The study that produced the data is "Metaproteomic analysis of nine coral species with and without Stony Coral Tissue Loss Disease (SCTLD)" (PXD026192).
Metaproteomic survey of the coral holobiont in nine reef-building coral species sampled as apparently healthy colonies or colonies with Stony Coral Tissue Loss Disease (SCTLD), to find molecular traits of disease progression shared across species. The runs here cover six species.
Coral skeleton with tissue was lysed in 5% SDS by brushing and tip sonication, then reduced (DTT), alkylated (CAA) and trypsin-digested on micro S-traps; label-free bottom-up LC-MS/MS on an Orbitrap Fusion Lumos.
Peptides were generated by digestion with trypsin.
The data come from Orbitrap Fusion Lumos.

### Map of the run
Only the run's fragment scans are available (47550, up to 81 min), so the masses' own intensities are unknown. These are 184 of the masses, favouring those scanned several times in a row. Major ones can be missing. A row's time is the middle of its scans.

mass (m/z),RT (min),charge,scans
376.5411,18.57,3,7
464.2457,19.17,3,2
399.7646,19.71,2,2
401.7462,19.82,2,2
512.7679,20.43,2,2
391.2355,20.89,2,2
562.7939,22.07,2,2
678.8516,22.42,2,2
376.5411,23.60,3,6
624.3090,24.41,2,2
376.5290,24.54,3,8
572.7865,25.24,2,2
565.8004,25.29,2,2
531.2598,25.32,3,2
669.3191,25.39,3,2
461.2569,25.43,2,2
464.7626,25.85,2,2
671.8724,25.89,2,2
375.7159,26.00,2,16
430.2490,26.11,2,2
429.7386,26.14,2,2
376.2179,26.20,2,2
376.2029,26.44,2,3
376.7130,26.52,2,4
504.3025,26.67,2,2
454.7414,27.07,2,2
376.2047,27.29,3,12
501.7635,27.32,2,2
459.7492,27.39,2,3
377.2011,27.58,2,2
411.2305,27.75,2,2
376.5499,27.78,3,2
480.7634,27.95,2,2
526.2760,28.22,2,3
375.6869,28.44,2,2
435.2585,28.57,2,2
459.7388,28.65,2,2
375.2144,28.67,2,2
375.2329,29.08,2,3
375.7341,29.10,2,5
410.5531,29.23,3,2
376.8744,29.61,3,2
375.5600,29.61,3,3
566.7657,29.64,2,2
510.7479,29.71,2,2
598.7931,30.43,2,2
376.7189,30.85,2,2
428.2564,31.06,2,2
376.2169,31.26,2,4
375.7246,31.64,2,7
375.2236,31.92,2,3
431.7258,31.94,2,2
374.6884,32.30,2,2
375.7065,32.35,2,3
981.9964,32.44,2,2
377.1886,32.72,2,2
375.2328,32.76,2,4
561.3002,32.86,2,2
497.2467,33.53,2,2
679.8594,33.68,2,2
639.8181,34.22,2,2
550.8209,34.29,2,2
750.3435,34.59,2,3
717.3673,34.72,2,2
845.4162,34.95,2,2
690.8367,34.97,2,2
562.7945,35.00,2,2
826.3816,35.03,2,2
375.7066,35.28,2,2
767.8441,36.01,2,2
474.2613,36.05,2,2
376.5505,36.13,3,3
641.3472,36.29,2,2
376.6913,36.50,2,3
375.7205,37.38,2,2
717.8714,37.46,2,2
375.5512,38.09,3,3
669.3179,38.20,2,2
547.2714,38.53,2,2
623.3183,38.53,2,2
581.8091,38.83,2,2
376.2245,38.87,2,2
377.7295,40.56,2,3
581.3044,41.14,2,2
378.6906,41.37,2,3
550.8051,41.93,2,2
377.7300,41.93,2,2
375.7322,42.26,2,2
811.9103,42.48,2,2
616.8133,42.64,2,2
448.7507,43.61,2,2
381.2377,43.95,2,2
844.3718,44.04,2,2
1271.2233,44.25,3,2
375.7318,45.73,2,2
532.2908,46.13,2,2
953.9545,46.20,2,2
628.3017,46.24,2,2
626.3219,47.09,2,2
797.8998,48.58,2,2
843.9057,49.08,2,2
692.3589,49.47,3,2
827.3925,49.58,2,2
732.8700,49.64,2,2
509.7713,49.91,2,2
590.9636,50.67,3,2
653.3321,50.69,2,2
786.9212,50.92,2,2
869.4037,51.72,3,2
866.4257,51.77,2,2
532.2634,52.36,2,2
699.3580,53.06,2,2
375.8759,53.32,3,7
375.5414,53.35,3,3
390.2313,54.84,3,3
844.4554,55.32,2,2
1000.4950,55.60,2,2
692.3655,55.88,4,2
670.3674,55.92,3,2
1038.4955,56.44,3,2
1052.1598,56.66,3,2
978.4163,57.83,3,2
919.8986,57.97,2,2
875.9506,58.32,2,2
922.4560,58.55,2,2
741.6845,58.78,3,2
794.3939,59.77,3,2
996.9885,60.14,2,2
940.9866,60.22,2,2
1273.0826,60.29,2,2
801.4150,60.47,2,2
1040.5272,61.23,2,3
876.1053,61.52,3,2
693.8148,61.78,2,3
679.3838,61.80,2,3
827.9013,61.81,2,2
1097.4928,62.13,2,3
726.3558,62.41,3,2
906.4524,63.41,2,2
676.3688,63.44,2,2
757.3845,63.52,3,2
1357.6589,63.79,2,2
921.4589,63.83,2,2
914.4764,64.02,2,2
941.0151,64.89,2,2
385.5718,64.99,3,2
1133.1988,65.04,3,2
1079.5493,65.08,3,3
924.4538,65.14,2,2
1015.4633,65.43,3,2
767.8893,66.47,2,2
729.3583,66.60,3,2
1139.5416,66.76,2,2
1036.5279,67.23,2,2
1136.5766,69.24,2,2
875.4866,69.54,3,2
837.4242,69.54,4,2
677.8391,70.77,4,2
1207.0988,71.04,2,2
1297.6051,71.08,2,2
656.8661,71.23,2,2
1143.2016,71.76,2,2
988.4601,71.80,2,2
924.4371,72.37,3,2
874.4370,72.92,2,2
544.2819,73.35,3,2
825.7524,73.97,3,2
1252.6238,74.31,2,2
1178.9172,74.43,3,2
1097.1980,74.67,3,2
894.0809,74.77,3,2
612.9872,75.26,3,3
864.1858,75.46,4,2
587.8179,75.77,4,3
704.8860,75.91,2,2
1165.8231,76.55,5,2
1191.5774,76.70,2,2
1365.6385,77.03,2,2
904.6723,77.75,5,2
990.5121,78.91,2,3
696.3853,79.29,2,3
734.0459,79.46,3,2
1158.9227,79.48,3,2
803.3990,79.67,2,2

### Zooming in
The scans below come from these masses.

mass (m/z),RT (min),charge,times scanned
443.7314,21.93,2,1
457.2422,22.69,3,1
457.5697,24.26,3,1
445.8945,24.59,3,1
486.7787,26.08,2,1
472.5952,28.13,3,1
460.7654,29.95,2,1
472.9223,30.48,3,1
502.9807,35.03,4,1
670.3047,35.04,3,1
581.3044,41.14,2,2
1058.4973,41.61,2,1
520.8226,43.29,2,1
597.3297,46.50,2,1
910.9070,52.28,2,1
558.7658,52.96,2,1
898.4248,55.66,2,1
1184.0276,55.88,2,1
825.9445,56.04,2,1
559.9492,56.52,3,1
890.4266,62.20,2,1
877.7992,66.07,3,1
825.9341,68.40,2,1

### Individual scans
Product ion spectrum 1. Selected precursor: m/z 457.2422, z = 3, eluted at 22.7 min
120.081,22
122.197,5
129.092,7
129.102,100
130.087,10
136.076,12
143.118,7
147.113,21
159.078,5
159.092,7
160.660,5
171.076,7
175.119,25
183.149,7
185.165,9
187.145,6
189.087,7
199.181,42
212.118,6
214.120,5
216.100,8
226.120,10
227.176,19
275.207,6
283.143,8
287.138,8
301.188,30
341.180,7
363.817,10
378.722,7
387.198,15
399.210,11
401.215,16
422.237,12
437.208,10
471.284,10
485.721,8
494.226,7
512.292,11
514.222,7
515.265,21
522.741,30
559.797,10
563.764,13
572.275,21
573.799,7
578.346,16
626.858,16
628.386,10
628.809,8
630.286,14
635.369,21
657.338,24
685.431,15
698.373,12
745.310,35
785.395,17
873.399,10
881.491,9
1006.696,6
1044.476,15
Suggested sequence: ILVGNKNDDPER, probability 0.98
Peak labels:
y1 175.119
y3 401.215
y6 745.310
y7 873.399
y7(2+) 437.208
y8(2+) 494.226
y9 1044.476
y9(2+) 522.741
y10(2+) 572.275
y11(2+) 628.809
b2 227.176
y2-17 287.138
y8-17(2+) 485.721
y9-17(2+) 514.222
y10-17(2+) 563.764
a2 199.181

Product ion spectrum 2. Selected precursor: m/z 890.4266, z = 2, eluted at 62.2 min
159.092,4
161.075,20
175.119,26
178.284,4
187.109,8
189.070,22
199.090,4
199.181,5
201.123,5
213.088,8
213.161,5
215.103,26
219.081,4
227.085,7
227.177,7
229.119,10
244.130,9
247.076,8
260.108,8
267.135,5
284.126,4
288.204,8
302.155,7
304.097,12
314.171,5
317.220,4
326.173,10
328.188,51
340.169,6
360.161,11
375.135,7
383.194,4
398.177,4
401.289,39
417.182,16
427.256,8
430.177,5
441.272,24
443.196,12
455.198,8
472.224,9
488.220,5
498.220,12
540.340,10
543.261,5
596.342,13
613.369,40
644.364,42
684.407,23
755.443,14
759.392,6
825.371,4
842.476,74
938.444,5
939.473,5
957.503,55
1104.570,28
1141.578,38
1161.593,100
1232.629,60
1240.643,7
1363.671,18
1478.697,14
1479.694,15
Suggested sequence: GMLDMAGFDSAAPDIIR, probability 0.99
Peak labels:
y1 175.119
y2 288.204
y3 401.289
y5 613.369
y6 684.407
y7 755.443
y8 842.476
y9 957.503
y10 1104.570
y11 1161.593
y12 1232.629
y13 1363.671
y14 1478.697
b2 189.070
b3 302.155
b4 417.182
y5-17 596.342
a2 161.075
internal-II-28 199.181
internal-LD-28 201.123
internal-PD 213.088
internal-DM-28 219.081
internal-II 227.177
internal-LD 229.119
internal-DM 247.076
internal-MAG 260.108
internal-APD 284.126
internal-PDI 326.173
internal-MLD 360.161
internal-DMAG 375.135
y14 iso1 1479.694

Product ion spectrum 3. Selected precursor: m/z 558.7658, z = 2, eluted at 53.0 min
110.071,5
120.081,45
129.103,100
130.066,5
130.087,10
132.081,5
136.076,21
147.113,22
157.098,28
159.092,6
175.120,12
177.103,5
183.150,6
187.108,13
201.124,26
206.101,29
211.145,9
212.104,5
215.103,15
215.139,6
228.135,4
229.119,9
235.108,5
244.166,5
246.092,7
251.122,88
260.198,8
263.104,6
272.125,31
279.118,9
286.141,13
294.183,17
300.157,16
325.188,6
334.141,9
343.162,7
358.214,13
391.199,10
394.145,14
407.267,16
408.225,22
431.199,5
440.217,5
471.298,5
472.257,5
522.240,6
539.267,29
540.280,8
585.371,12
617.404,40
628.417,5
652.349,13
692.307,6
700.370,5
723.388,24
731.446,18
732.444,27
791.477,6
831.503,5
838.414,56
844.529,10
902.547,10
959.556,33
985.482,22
Suggested sequence: MFDAIMNFK, probability 0.99
Peak labels:
y1 147.113
y2 294.183
y3 408.225
y4 539.267
y5 652.349
y6 723.388
y7 838.414
y8 985.482
b2 279.118
b3 394.145
y1-18 129.103
y1-17 130.087
y3-17 391.199
y4-17 522.240
a2 251.122
internal-DAI 300.157
internal-FDA 334.141
internal-DAIM 431.199
imm. F 120.081

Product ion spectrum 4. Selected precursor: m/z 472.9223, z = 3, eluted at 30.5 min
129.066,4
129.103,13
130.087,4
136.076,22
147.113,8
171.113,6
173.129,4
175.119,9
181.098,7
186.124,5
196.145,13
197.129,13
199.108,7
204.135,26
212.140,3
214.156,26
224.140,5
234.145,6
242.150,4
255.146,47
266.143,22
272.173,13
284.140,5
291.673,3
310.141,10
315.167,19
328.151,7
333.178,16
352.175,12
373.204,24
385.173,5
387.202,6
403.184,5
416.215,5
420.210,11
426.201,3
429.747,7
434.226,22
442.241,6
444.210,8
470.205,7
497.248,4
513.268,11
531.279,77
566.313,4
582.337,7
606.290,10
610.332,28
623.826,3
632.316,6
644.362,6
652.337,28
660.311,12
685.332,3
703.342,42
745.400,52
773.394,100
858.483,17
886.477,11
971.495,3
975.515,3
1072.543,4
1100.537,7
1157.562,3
Suggested sequence: LGN[+0.9840]RPAYLPTEGK, probability 0.99
Peak labels:
y1 147.113
y2 204.135
y3 333.178
y4 434.226
y5 531.279
y5(2+) 266.143
y6 644.362
y9 975.515
y10(2+) 566.313
y11(2+) 623.826
y12(2+) 652.337
b2 171.113
b4 442.241
b6 610.332
b7 773.394
b7(2+) 387.202
b8 886.477
y1-18 129.103
y1-17 130.087
y2-18 186.124
y3-18 315.167
y4-18 416.215
y5-18 513.268
a6 582.337
a7 745.400
a8 858.483
internal-PT-18 181.098
internal-PT 199.108
internal-PTE-18 310.141
internal-PTE 328.151
internal-PTEG 385.173
imm. Y 136.076

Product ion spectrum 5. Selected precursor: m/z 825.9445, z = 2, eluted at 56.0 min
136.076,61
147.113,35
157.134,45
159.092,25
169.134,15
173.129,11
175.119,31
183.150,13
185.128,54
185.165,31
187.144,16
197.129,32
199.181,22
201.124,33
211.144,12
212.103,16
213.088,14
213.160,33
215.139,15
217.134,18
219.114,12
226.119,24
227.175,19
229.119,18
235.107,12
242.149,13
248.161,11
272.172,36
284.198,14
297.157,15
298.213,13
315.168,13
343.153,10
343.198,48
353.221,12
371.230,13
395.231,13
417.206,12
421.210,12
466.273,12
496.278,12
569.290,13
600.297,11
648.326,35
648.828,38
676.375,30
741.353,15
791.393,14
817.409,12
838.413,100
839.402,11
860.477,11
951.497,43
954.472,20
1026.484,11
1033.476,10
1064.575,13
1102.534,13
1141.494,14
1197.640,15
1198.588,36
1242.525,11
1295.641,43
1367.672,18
Suggested sequence: AIVN[+0.9840]STILPNMTFTK, probability 0.90
Peak labels:
y1 147.113
y2 248.161
y3 395.231
y4 496.278
y6 741.353
y7 838.413
y8 951.497
y9 1064.575
b2 185.128
b3 284.198
b6-18 569.290
a2 157.134

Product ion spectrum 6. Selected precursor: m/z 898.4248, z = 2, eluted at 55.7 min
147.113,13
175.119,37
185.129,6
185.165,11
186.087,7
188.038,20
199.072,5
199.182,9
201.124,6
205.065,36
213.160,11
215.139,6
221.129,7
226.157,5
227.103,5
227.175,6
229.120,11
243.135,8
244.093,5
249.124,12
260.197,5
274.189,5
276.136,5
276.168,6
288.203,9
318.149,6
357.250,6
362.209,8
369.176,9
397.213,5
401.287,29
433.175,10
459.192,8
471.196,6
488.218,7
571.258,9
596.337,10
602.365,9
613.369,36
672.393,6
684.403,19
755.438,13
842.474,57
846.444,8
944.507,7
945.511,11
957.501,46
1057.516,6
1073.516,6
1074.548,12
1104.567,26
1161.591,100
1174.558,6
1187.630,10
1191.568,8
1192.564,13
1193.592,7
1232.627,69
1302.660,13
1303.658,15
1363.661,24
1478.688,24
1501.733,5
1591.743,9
Compared with scan 2, this peptide measures about 16.00 Da heavier. The peaks in common include scan 2's y7, y8, y9, y10, y11, y12, y13 and y14. Shifted by that mass: scan 2's b2 to 205.065, b3 to 318.149, b4 to 433.175.
Suggested sequence: GM[+15.9949]LDMAGFDSAAPDIIR, probability 0.99
Peak labels:
y1 175.119
y2 288.203
y3 401.287
y5 613.369
y6 684.403
y7 755.438
y8 842.474
y9 957.501
y10 1104.567
y11 1161.591
y12 1232.627
y13 1363.661
y14 1478.688
b2 205.065
b3 318.149
b4 433.175
y5-17 596.337
b4-64 369.176
b6-64 571.258
internal-II-28 199.182
internal-LD-28 201.124
internal-II 227.175
internal-LD 229.120
internal-AGF 276.136

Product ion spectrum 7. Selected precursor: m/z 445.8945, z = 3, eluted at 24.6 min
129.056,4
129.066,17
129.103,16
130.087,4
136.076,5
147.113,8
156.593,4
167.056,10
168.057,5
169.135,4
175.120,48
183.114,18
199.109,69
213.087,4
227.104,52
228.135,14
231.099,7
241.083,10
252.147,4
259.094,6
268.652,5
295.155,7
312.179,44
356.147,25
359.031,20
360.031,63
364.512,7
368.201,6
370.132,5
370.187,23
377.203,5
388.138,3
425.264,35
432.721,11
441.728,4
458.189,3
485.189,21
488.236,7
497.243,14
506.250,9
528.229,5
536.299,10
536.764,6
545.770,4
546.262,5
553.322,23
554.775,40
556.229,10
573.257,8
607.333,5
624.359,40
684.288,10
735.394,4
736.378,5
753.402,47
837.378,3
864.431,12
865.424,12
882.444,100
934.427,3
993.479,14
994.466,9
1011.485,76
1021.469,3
Suggested sequence: GAVPEEEAQIHR, probability 0.99
Peak labels:
y1 175.120
y2 312.179
y2(2+) 156.593
y3 425.264
y4 553.322
y5 624.359
y6 753.402
y6(2+) 377.203
y7 882.444
y7(2+) 441.728
y8 1011.485
y8(2+) 506.250
y9(2+) 554.775
y9(3+) 370.187
b2 129.066
b3 228.135
y2-17 295.155
y4-17 536.299
y4-17(2+) 268.652
y5-17 607.333
y6-18 735.394
y6-17 736.378
y6-18(2+) 368.201
y7-18 864.431
y7-17 865.424
y7-18(2+) 432.721
y8-18 993.479
y8-17 994.466
y8-18(2+) 497.243
y9-18(2+) 545.770
y9-17(2+) 546.262
internal-PE-28 199.109
internal-PE 227.104
internal-EE-28 231.099
internal-EE-18 241.083
internal-EE 259.094
internal-PEE 356.147
internal-EEE 388.138
internal-EEAQ 458.189
internal-PEEE 485.189
internal-PEEEA 556.229
internal-PEEEAQ 684.288

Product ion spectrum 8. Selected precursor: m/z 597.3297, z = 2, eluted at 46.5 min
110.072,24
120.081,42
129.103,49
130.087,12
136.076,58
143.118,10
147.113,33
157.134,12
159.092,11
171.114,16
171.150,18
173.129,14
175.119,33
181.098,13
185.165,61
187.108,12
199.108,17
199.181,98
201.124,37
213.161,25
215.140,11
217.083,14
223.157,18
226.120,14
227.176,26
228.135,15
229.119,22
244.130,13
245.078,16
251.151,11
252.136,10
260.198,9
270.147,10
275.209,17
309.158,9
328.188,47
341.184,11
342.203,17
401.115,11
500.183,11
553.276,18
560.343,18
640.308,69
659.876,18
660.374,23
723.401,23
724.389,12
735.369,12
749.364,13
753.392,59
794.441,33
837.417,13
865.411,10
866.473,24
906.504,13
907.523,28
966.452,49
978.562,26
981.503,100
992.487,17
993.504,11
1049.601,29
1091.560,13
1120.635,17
Suggested sequence: unassigned

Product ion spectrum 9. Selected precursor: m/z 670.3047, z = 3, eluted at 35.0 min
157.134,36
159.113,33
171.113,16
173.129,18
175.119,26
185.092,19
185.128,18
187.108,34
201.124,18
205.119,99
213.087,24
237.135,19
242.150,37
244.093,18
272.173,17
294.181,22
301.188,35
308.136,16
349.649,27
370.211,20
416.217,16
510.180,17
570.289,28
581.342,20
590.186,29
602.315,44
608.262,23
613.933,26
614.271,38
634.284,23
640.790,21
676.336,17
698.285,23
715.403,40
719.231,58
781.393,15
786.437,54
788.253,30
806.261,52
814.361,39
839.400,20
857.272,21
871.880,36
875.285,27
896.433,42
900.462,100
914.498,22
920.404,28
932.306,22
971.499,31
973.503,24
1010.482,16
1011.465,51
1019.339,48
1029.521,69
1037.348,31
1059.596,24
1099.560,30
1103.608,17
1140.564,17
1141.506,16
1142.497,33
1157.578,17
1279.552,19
Suggested sequence: GIPDGYQHMNGYGSHTFK, probability 0.90
Peak labels:
y2 294.181
y6 676.336
y7 839.400
y8 896.433
y9 1010.482
y10 1141.506
b2 171.113

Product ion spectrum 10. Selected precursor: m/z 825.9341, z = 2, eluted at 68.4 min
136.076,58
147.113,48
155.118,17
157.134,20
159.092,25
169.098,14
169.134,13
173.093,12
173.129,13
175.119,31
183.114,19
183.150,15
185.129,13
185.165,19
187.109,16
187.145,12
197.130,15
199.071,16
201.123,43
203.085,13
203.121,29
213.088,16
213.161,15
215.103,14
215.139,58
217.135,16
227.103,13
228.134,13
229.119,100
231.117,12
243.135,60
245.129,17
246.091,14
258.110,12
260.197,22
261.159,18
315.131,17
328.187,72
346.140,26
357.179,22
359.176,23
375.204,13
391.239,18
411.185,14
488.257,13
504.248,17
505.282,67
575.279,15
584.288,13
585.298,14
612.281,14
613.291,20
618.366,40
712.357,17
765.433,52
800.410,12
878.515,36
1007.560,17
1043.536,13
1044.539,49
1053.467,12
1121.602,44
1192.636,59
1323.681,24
Suggested sequence: LDVMANELFINMLK, probability 0.99
Peak labels:
y1 147.113
y2 260.197
y3 391.239
y4 505.282
y5 618.366
y6 765.433
y7 878.515
y8 1007.560
y9 1121.602
y10 1192.636
y11 1323.681
b2 229.119
b3 328.187
y4-17 488.257
a2 201.123
internal-DV-28 187.109
internal-MA 203.085
internal-VM-28 203.121
internal-DV 215.103
internal-EL-28 215.139
internal-IN 228.134
internal-VM 231.117
internal-EL 243.135
internal-NM 246.091
internal-LF 261.159
internal-ANE 315.131
internal-NEL 357.179
internal-INM 359.176
internal-FIN 375.204
internal-NELF 504.248

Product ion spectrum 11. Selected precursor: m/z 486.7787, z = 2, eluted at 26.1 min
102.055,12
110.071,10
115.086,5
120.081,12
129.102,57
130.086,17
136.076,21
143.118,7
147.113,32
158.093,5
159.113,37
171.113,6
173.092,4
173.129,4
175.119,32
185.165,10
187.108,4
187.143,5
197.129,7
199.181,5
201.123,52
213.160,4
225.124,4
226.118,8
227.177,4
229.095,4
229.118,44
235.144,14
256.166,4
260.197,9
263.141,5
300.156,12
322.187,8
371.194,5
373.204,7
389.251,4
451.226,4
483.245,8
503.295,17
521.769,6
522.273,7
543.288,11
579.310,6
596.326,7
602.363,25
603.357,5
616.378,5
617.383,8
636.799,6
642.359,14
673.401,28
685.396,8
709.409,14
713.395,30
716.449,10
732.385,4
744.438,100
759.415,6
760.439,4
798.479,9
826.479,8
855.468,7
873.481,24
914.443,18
Suggested sequence: VEAAVNTLR, probability 0.99
Peak labels:
y1 175.119
y3 389.251
y4 503.295
y5 602.363
y6 673.401
y7 744.438
y8 873.481
b2 229.118
b3 300.156
b4 371.194
y1-17 158.093
y8-18 855.468
a2 201.123
internal-AV-28 143.118
internal-AV 171.113
imm. E 102.055

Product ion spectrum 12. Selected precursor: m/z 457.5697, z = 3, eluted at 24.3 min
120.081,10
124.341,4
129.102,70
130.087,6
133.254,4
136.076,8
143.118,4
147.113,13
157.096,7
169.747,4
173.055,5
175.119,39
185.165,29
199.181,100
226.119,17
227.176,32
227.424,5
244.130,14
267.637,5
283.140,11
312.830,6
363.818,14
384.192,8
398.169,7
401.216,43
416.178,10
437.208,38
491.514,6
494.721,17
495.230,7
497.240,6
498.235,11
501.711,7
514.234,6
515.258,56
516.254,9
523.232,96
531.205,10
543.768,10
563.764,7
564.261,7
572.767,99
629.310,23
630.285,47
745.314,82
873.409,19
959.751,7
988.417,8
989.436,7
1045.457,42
Relative to scan 1, the neutral mass is about 0.98 Da heavier. Recurring here: scan 1's b2, y1, y3, y6, y7 and y7(2+). Moved by the same mass, divided by the ion's charge: that scan's y8(2+) to 494.721, y9 to 1045.457, y9(2+) to 523.232, y10(2+) to 572.767, y11(2+) to 629.310.
Suggested sequence: ILVGN[+0.9840]KNDDPER, probability 0.95
Peak labels:
y1 175.119
y3 401.216
y6 745.314
y7 873.409
y7(2+) 437.208
y8(2+) 494.721
y9 1045.457
y9(2+) 523.232
y10(2+) 572.767
y11(2+) 629.310
b2 227.176
y3-17 384.192
y4-18 498.235
y10-18(2+) 563.764
a2 199.181
internal-VG-28 129.102
internal-VG 157.096
internal-GN[+0.9840] 173.055
internal-N[+0.9840]K 244.130
y10-18(2+) iso1 564.261

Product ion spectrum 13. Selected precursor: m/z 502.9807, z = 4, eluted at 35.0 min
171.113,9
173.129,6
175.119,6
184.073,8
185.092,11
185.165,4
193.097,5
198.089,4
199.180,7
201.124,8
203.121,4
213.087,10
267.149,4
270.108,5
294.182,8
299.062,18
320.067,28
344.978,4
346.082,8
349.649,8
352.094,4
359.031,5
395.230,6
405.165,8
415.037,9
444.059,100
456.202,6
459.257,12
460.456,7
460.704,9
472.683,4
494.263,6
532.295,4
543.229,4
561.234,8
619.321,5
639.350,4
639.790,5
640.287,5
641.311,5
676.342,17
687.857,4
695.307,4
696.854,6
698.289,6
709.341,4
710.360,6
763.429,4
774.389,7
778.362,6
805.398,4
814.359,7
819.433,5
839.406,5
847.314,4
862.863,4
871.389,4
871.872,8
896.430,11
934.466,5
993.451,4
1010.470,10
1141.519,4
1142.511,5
The same neutral mass as scan 9, at another charge and at about the same time. The peaks in common include that scan's b2, y2, y6, y7, y8, y9 and y10.
Suggested sequence: GIPDGYQHMNGYGSHTFK, probability 0.99
Peak labels:
y2 294.182
y3 395.230
y4 532.295
y5 619.321
y6 676.342
y7 839.406
y8 896.430
y9 1010.470
y10 1141.519
y11(2+) 639.790
y16(4+) 460.456
b2 171.113
y9-17 993.451
y12-17(2+) 695.307
y15-17(2+) 862.863
y16(4+) iso1 460.704
y11(2+) iso1 640.287

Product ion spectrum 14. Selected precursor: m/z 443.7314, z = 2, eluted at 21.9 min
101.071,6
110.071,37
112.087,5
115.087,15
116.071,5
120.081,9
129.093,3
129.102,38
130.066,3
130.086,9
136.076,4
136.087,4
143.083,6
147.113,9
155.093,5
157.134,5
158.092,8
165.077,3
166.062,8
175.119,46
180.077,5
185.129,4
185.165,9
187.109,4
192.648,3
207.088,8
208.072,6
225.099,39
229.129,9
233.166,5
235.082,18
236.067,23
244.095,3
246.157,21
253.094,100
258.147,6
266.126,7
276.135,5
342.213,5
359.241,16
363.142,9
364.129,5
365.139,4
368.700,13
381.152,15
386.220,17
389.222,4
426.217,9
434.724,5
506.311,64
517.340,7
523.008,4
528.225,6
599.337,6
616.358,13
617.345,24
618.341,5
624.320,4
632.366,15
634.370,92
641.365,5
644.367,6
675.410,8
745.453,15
Suggested sequence: DHQFIAR, probability 0.99
Peak labels:
y1 175.119
y2 246.157
y3 359.241
y4 506.311
y5 634.370
y6(2+) 386.220
b2 253.094
b3 381.152
b4 528.225
y1-17 158.092
y2-17 229.129
y3-17 342.213
y5-17 617.345
b2-18 235.082
b3-18 363.142
b3-17 364.129
a2 225.099
prec-18(2+) 434.724
internal-IA-28 157.134
internal-IA 185.129
internal-HQ 266.126
internal-QF 276.135
internal-QFI 389.222
imm. Q 101.071
imm. H 110.071
imm. R-17 112.087
imm. F 120.081

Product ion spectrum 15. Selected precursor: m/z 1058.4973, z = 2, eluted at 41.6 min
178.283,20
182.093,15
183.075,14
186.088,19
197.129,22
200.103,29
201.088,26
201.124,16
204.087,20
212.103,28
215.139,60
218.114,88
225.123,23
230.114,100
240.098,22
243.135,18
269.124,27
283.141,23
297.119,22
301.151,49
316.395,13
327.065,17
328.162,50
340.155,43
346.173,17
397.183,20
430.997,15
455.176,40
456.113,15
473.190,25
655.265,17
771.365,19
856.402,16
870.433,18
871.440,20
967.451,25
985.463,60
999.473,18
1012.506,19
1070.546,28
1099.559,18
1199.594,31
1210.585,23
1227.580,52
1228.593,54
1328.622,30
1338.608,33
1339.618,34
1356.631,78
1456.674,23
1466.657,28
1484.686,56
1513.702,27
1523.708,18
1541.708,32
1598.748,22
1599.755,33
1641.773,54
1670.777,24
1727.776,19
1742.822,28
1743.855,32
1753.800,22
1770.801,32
Suggested sequence: ELDDLNERLEEQGGATQAQ, probability 0.99
Peak labels:
y2 218.114
y3 346.173
b2 243.135
b4 473.190
b8 985.463
b10 1227.580
b11 1356.631
b12 1484.686
b13 1541.708
b13(2+) 771.365
b14 1598.748
b16 1770.801
y2-18 200.103
y2-17 201.088
y3-18 328.162
y14-17 1513.702
b2-18 225.123
b3-18 340.155
b4-18 455.176
b8-18 967.451
b11-18 1338.608
b11-17 1339.618
b13-18 1523.708
b16-17 1753.800
a2 215.139
a10 1199.594
a16 1742.822
internal-QG 186.088
internal-TQ-18 212.103
internal-TQ 230.114
internal-ATQ-18 283.141
internal-ATQ 301.151
b10 iso1 1228.593
b14 iso1 1599.755

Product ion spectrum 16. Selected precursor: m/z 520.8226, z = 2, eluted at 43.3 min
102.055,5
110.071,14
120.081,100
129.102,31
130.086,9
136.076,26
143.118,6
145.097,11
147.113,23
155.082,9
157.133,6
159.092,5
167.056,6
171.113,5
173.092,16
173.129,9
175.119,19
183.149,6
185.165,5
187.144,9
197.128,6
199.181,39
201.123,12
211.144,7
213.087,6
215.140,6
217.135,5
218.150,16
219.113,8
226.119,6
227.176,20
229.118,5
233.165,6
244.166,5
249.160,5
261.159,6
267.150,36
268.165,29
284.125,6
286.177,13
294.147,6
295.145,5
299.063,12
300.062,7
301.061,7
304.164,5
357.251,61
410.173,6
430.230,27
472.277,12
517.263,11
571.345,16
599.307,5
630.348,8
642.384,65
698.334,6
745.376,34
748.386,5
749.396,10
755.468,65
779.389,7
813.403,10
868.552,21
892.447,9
Suggested sequence: ATILAVDPIK, probability 0.99
Peak labels:
y1 147.113
y3 357.251
y4 472.277
y5 571.345
y6 642.384
y7 755.468
y8 868.552
b2 173.092
b3 286.177
y1-18 129.102
y1-17 130.086
b2-18 155.082
b3-18 268.165
a2 145.097

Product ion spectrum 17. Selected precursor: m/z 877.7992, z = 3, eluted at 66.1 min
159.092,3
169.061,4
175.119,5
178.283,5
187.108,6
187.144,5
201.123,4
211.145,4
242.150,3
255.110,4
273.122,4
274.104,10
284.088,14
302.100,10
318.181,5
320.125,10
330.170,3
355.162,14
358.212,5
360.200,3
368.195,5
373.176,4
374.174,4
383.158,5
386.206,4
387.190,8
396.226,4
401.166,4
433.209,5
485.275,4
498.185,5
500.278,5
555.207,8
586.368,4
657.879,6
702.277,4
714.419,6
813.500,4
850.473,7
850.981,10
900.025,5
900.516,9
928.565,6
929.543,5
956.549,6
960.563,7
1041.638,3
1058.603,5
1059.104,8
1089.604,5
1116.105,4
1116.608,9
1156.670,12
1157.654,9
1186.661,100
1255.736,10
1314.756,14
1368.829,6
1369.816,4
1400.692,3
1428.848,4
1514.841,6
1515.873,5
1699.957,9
Suggested sequence: no confident match

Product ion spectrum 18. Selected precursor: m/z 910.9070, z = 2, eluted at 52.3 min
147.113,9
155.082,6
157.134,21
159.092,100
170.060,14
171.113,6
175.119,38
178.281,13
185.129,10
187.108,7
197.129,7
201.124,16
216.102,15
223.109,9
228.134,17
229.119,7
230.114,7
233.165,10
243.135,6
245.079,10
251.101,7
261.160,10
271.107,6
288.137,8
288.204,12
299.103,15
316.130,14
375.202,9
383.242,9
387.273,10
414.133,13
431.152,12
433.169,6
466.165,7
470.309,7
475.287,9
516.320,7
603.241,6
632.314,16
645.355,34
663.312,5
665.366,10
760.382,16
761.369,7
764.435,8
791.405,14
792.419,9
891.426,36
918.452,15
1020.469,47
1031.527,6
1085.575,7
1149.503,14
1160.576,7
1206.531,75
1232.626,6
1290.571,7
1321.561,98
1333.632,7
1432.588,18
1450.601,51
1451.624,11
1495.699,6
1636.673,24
Suggested sequence: AIWEDGEEMDEEVLR, probability 0.99
Peak labels:
y1 175.119
y2 288.204
y3 387.273
y4 516.320
y5 645.355
y6 760.382
y7 891.426
y8 1020.469
y9 1149.503
y10 1206.531
y11 1321.561
y12 1450.601
y13 1636.673
b2 185.129
y12-18 1432.588
a2 157.134
internal-EV-28 201.124
internal-EV 229.119
internal-ED 245.079
internal-WE 316.130
imm. W 159.092

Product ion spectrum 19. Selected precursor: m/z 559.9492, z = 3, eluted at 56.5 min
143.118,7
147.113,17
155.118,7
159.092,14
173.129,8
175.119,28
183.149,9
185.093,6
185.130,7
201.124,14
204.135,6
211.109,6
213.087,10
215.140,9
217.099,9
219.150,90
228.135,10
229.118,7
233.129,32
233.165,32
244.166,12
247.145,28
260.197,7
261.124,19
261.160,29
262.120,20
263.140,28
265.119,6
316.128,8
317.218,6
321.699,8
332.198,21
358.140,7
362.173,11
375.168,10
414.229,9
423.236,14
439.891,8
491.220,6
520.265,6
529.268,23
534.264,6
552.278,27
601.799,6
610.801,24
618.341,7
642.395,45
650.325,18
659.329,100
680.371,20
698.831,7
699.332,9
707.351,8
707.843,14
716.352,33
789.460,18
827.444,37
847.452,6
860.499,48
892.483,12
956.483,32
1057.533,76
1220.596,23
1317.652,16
Suggested sequence: VFNPYTEFKE[+14.0157]FSR, probability 0.70 / VFNPYTEFKEFSR[+14.0157], probability 0.05 / anything else, probability 0.25
The site of the modification is ambiguous.
Peak labels for the leading candidate:
y1 175.119
y4 552.278
y5 680.371
y6 827.444
y6(2+) 414.229
y7 956.483
y8 1057.533
y8(2+) 529.268
y9 1220.596
y9(2+) 610.801
y10 1317.652
y10(2+) 659.329
y10(3+) 439.891
y11(2+) 716.352
b2 247.145
y4-18 534.264
y8-18(2+) 520.265
y9-18(2+) 601.799
y10-18(2+) 650.325
y11-18(2+) 707.351
y11-17(2+) 707.843
a2 219.150
internal-PY-28 233.129
internal-PY 261.124
internal-FN 262.120
internal-YT 265.119
internal-PYT 362.173
internal-NPY 375.168

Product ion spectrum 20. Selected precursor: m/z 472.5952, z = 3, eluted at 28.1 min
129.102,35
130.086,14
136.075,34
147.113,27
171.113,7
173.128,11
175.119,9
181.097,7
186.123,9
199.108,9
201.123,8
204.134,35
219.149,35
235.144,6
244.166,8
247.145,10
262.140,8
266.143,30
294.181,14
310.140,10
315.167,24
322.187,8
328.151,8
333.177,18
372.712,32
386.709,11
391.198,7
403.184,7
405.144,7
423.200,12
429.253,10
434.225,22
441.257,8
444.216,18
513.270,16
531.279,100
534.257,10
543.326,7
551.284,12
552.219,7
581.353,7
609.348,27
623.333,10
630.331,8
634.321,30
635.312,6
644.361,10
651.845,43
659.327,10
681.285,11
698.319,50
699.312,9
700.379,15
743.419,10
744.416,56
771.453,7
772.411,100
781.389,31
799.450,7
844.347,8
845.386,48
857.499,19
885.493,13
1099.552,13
Compared with scan 4, the neutral mass is about 0.98 Da lighter. Shared peaks include scan 4's b2, y1, y2, y3, y4, y5, y5(2+) and y6. Shifted by that mass, divided by the ion's charge: scan 4's b4 to 441.257, b6 to 609.348, b7 to 772.411, b7(2+) to 386.709, b8 to 885.493.
Suggested sequence: LGNRPAYLPTEGK, probability 0.99
Peak labels:
y1 147.113
y2 204.134
y3 333.177
y4 434.225
y5 531.279
y5(2+) 266.143
y6 644.361
y11(2+) 623.333
y12(2+) 651.845
b2 171.113
b4 441.257
b6 609.348
b7 772.411
b7(2+) 386.709
b8 885.493
y1-18 129.102
y1-17 130.086
y2-18 186.123
y3-18 315.167
y5-18 513.270
a6 581.353
a7 744.416
a8 857.499
internal-PT-18 181.097
internal-PT 199.108
internal-PTE-18 310.140
internal-PTE 328.151
imm. Y 136.075

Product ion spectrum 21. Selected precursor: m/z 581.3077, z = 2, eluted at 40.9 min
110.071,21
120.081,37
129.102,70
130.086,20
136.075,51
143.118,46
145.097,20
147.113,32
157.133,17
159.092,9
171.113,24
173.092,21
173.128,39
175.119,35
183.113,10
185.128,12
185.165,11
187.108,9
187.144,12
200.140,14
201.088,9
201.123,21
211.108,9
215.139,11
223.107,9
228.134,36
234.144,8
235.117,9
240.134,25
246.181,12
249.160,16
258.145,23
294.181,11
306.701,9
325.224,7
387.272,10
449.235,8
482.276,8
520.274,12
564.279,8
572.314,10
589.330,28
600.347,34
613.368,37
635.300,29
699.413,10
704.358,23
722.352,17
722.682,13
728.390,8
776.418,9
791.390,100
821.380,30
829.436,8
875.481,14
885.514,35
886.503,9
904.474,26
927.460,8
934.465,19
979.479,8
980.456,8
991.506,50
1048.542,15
Suggested sequence: GLSLSN[+0.9840]SDVIR, probability 0.99
Peak labels:
y1 175.119
y3 387.272
y5 589.330
y6 704.358
y7 791.390
y8 904.474
y9 991.506
b2 171.113
b3 258.145
b3-18 240.134
a2 143.118

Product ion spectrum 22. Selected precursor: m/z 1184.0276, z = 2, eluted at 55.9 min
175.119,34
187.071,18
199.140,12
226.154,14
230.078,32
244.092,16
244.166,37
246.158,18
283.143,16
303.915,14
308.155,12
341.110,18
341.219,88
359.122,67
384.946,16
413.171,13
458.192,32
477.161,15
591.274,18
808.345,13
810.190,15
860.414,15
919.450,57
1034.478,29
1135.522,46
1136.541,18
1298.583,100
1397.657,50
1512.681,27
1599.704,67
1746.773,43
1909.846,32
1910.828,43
Suggested sequence: DGGEVYFSDVYTDTNLSEEAR, probability 0.90
Peak labels:
y1 175.119
y2 246.158
y5 591.274
y8 919.450
y9 1034.478
y10 1135.522
y11 1298.583
y12 1397.657
y13 1512.681
y14 1599.704
y15 1746.773
y16 1909.846
b3 230.078
b4 359.122
b5 458.192
b4-18 341.110
internal-GE 187.071
internal-GGE 244.092

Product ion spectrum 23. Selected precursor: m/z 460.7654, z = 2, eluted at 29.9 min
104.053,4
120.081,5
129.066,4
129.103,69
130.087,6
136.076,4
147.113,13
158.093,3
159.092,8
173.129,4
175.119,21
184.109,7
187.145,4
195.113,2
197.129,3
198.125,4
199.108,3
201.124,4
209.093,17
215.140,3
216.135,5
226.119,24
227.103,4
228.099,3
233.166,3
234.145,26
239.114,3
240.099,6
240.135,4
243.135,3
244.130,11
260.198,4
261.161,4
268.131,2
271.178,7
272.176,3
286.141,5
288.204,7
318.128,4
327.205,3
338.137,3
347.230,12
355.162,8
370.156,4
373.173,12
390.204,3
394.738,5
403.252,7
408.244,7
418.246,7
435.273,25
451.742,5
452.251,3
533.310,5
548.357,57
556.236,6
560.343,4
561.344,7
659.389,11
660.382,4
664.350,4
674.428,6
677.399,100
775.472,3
Suggested sequence: N[+0.9840]KEIFLR, probability 0.99
Peak labels:
y1 175.119
y2 288.204
y3 435.273
y4 548.357
y5 677.399
y6(2+) 403.252
b2 244.130
b3 373.173
y1-17 158.093
y2-17 271.178
y3-17 418.246
y5-18 659.389
y6-17(2+) 394.738
b2-18 226.119
b2-17 227.103
b3-18 355.162
a2 216.135
prec-17(2+) 452.251
internal-EI-28 215.140
internal-IF-28 233.166
internal-EI 243.135
internal-IF 261.161
internal-EIF 390.204
imm. F 120.081

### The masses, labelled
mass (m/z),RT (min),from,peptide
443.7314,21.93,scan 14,DHQFIAR
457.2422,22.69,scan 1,ILVGNKNDDPER
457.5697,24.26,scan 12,ILVGN[+0.9840]KNDDPER
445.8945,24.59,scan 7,GAVPEEEAQIHR
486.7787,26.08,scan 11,VEAAVNTLR
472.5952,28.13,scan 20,LGNRPAYLPTEGK
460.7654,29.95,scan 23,N[+0.9840]KEIFLR
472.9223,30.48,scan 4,LGN[+0.9840]RPAYLPTEGK
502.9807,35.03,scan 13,GIPDGYQHMNGYGSHTFK
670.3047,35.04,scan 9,GIPDGYQHMNGYGSHTFK
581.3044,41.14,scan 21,GLSLSN[+0.9840]SDVIR
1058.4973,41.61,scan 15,ELDDLNERLEEQGGATQAQ
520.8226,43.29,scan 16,ATILAVDPIK
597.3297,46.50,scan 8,unknown
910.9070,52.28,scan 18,AIWEDGEEMDEEVLR
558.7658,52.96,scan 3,MFDAIMNFK
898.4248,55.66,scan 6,GM[+15.9949]LDMAGFDSAAPDIIR
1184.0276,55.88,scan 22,DGGEVYFSDVYTDTNLSEEAR
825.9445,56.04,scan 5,AIVN[+0.9840]STILPNMTFTK
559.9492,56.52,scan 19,VFNPYTEFKE[+14.0157]FSR (uncertain)
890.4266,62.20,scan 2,GMLDMAGFDSAAPDIIR
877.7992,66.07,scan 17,unknown
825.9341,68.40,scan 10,LDVMANELFINMLK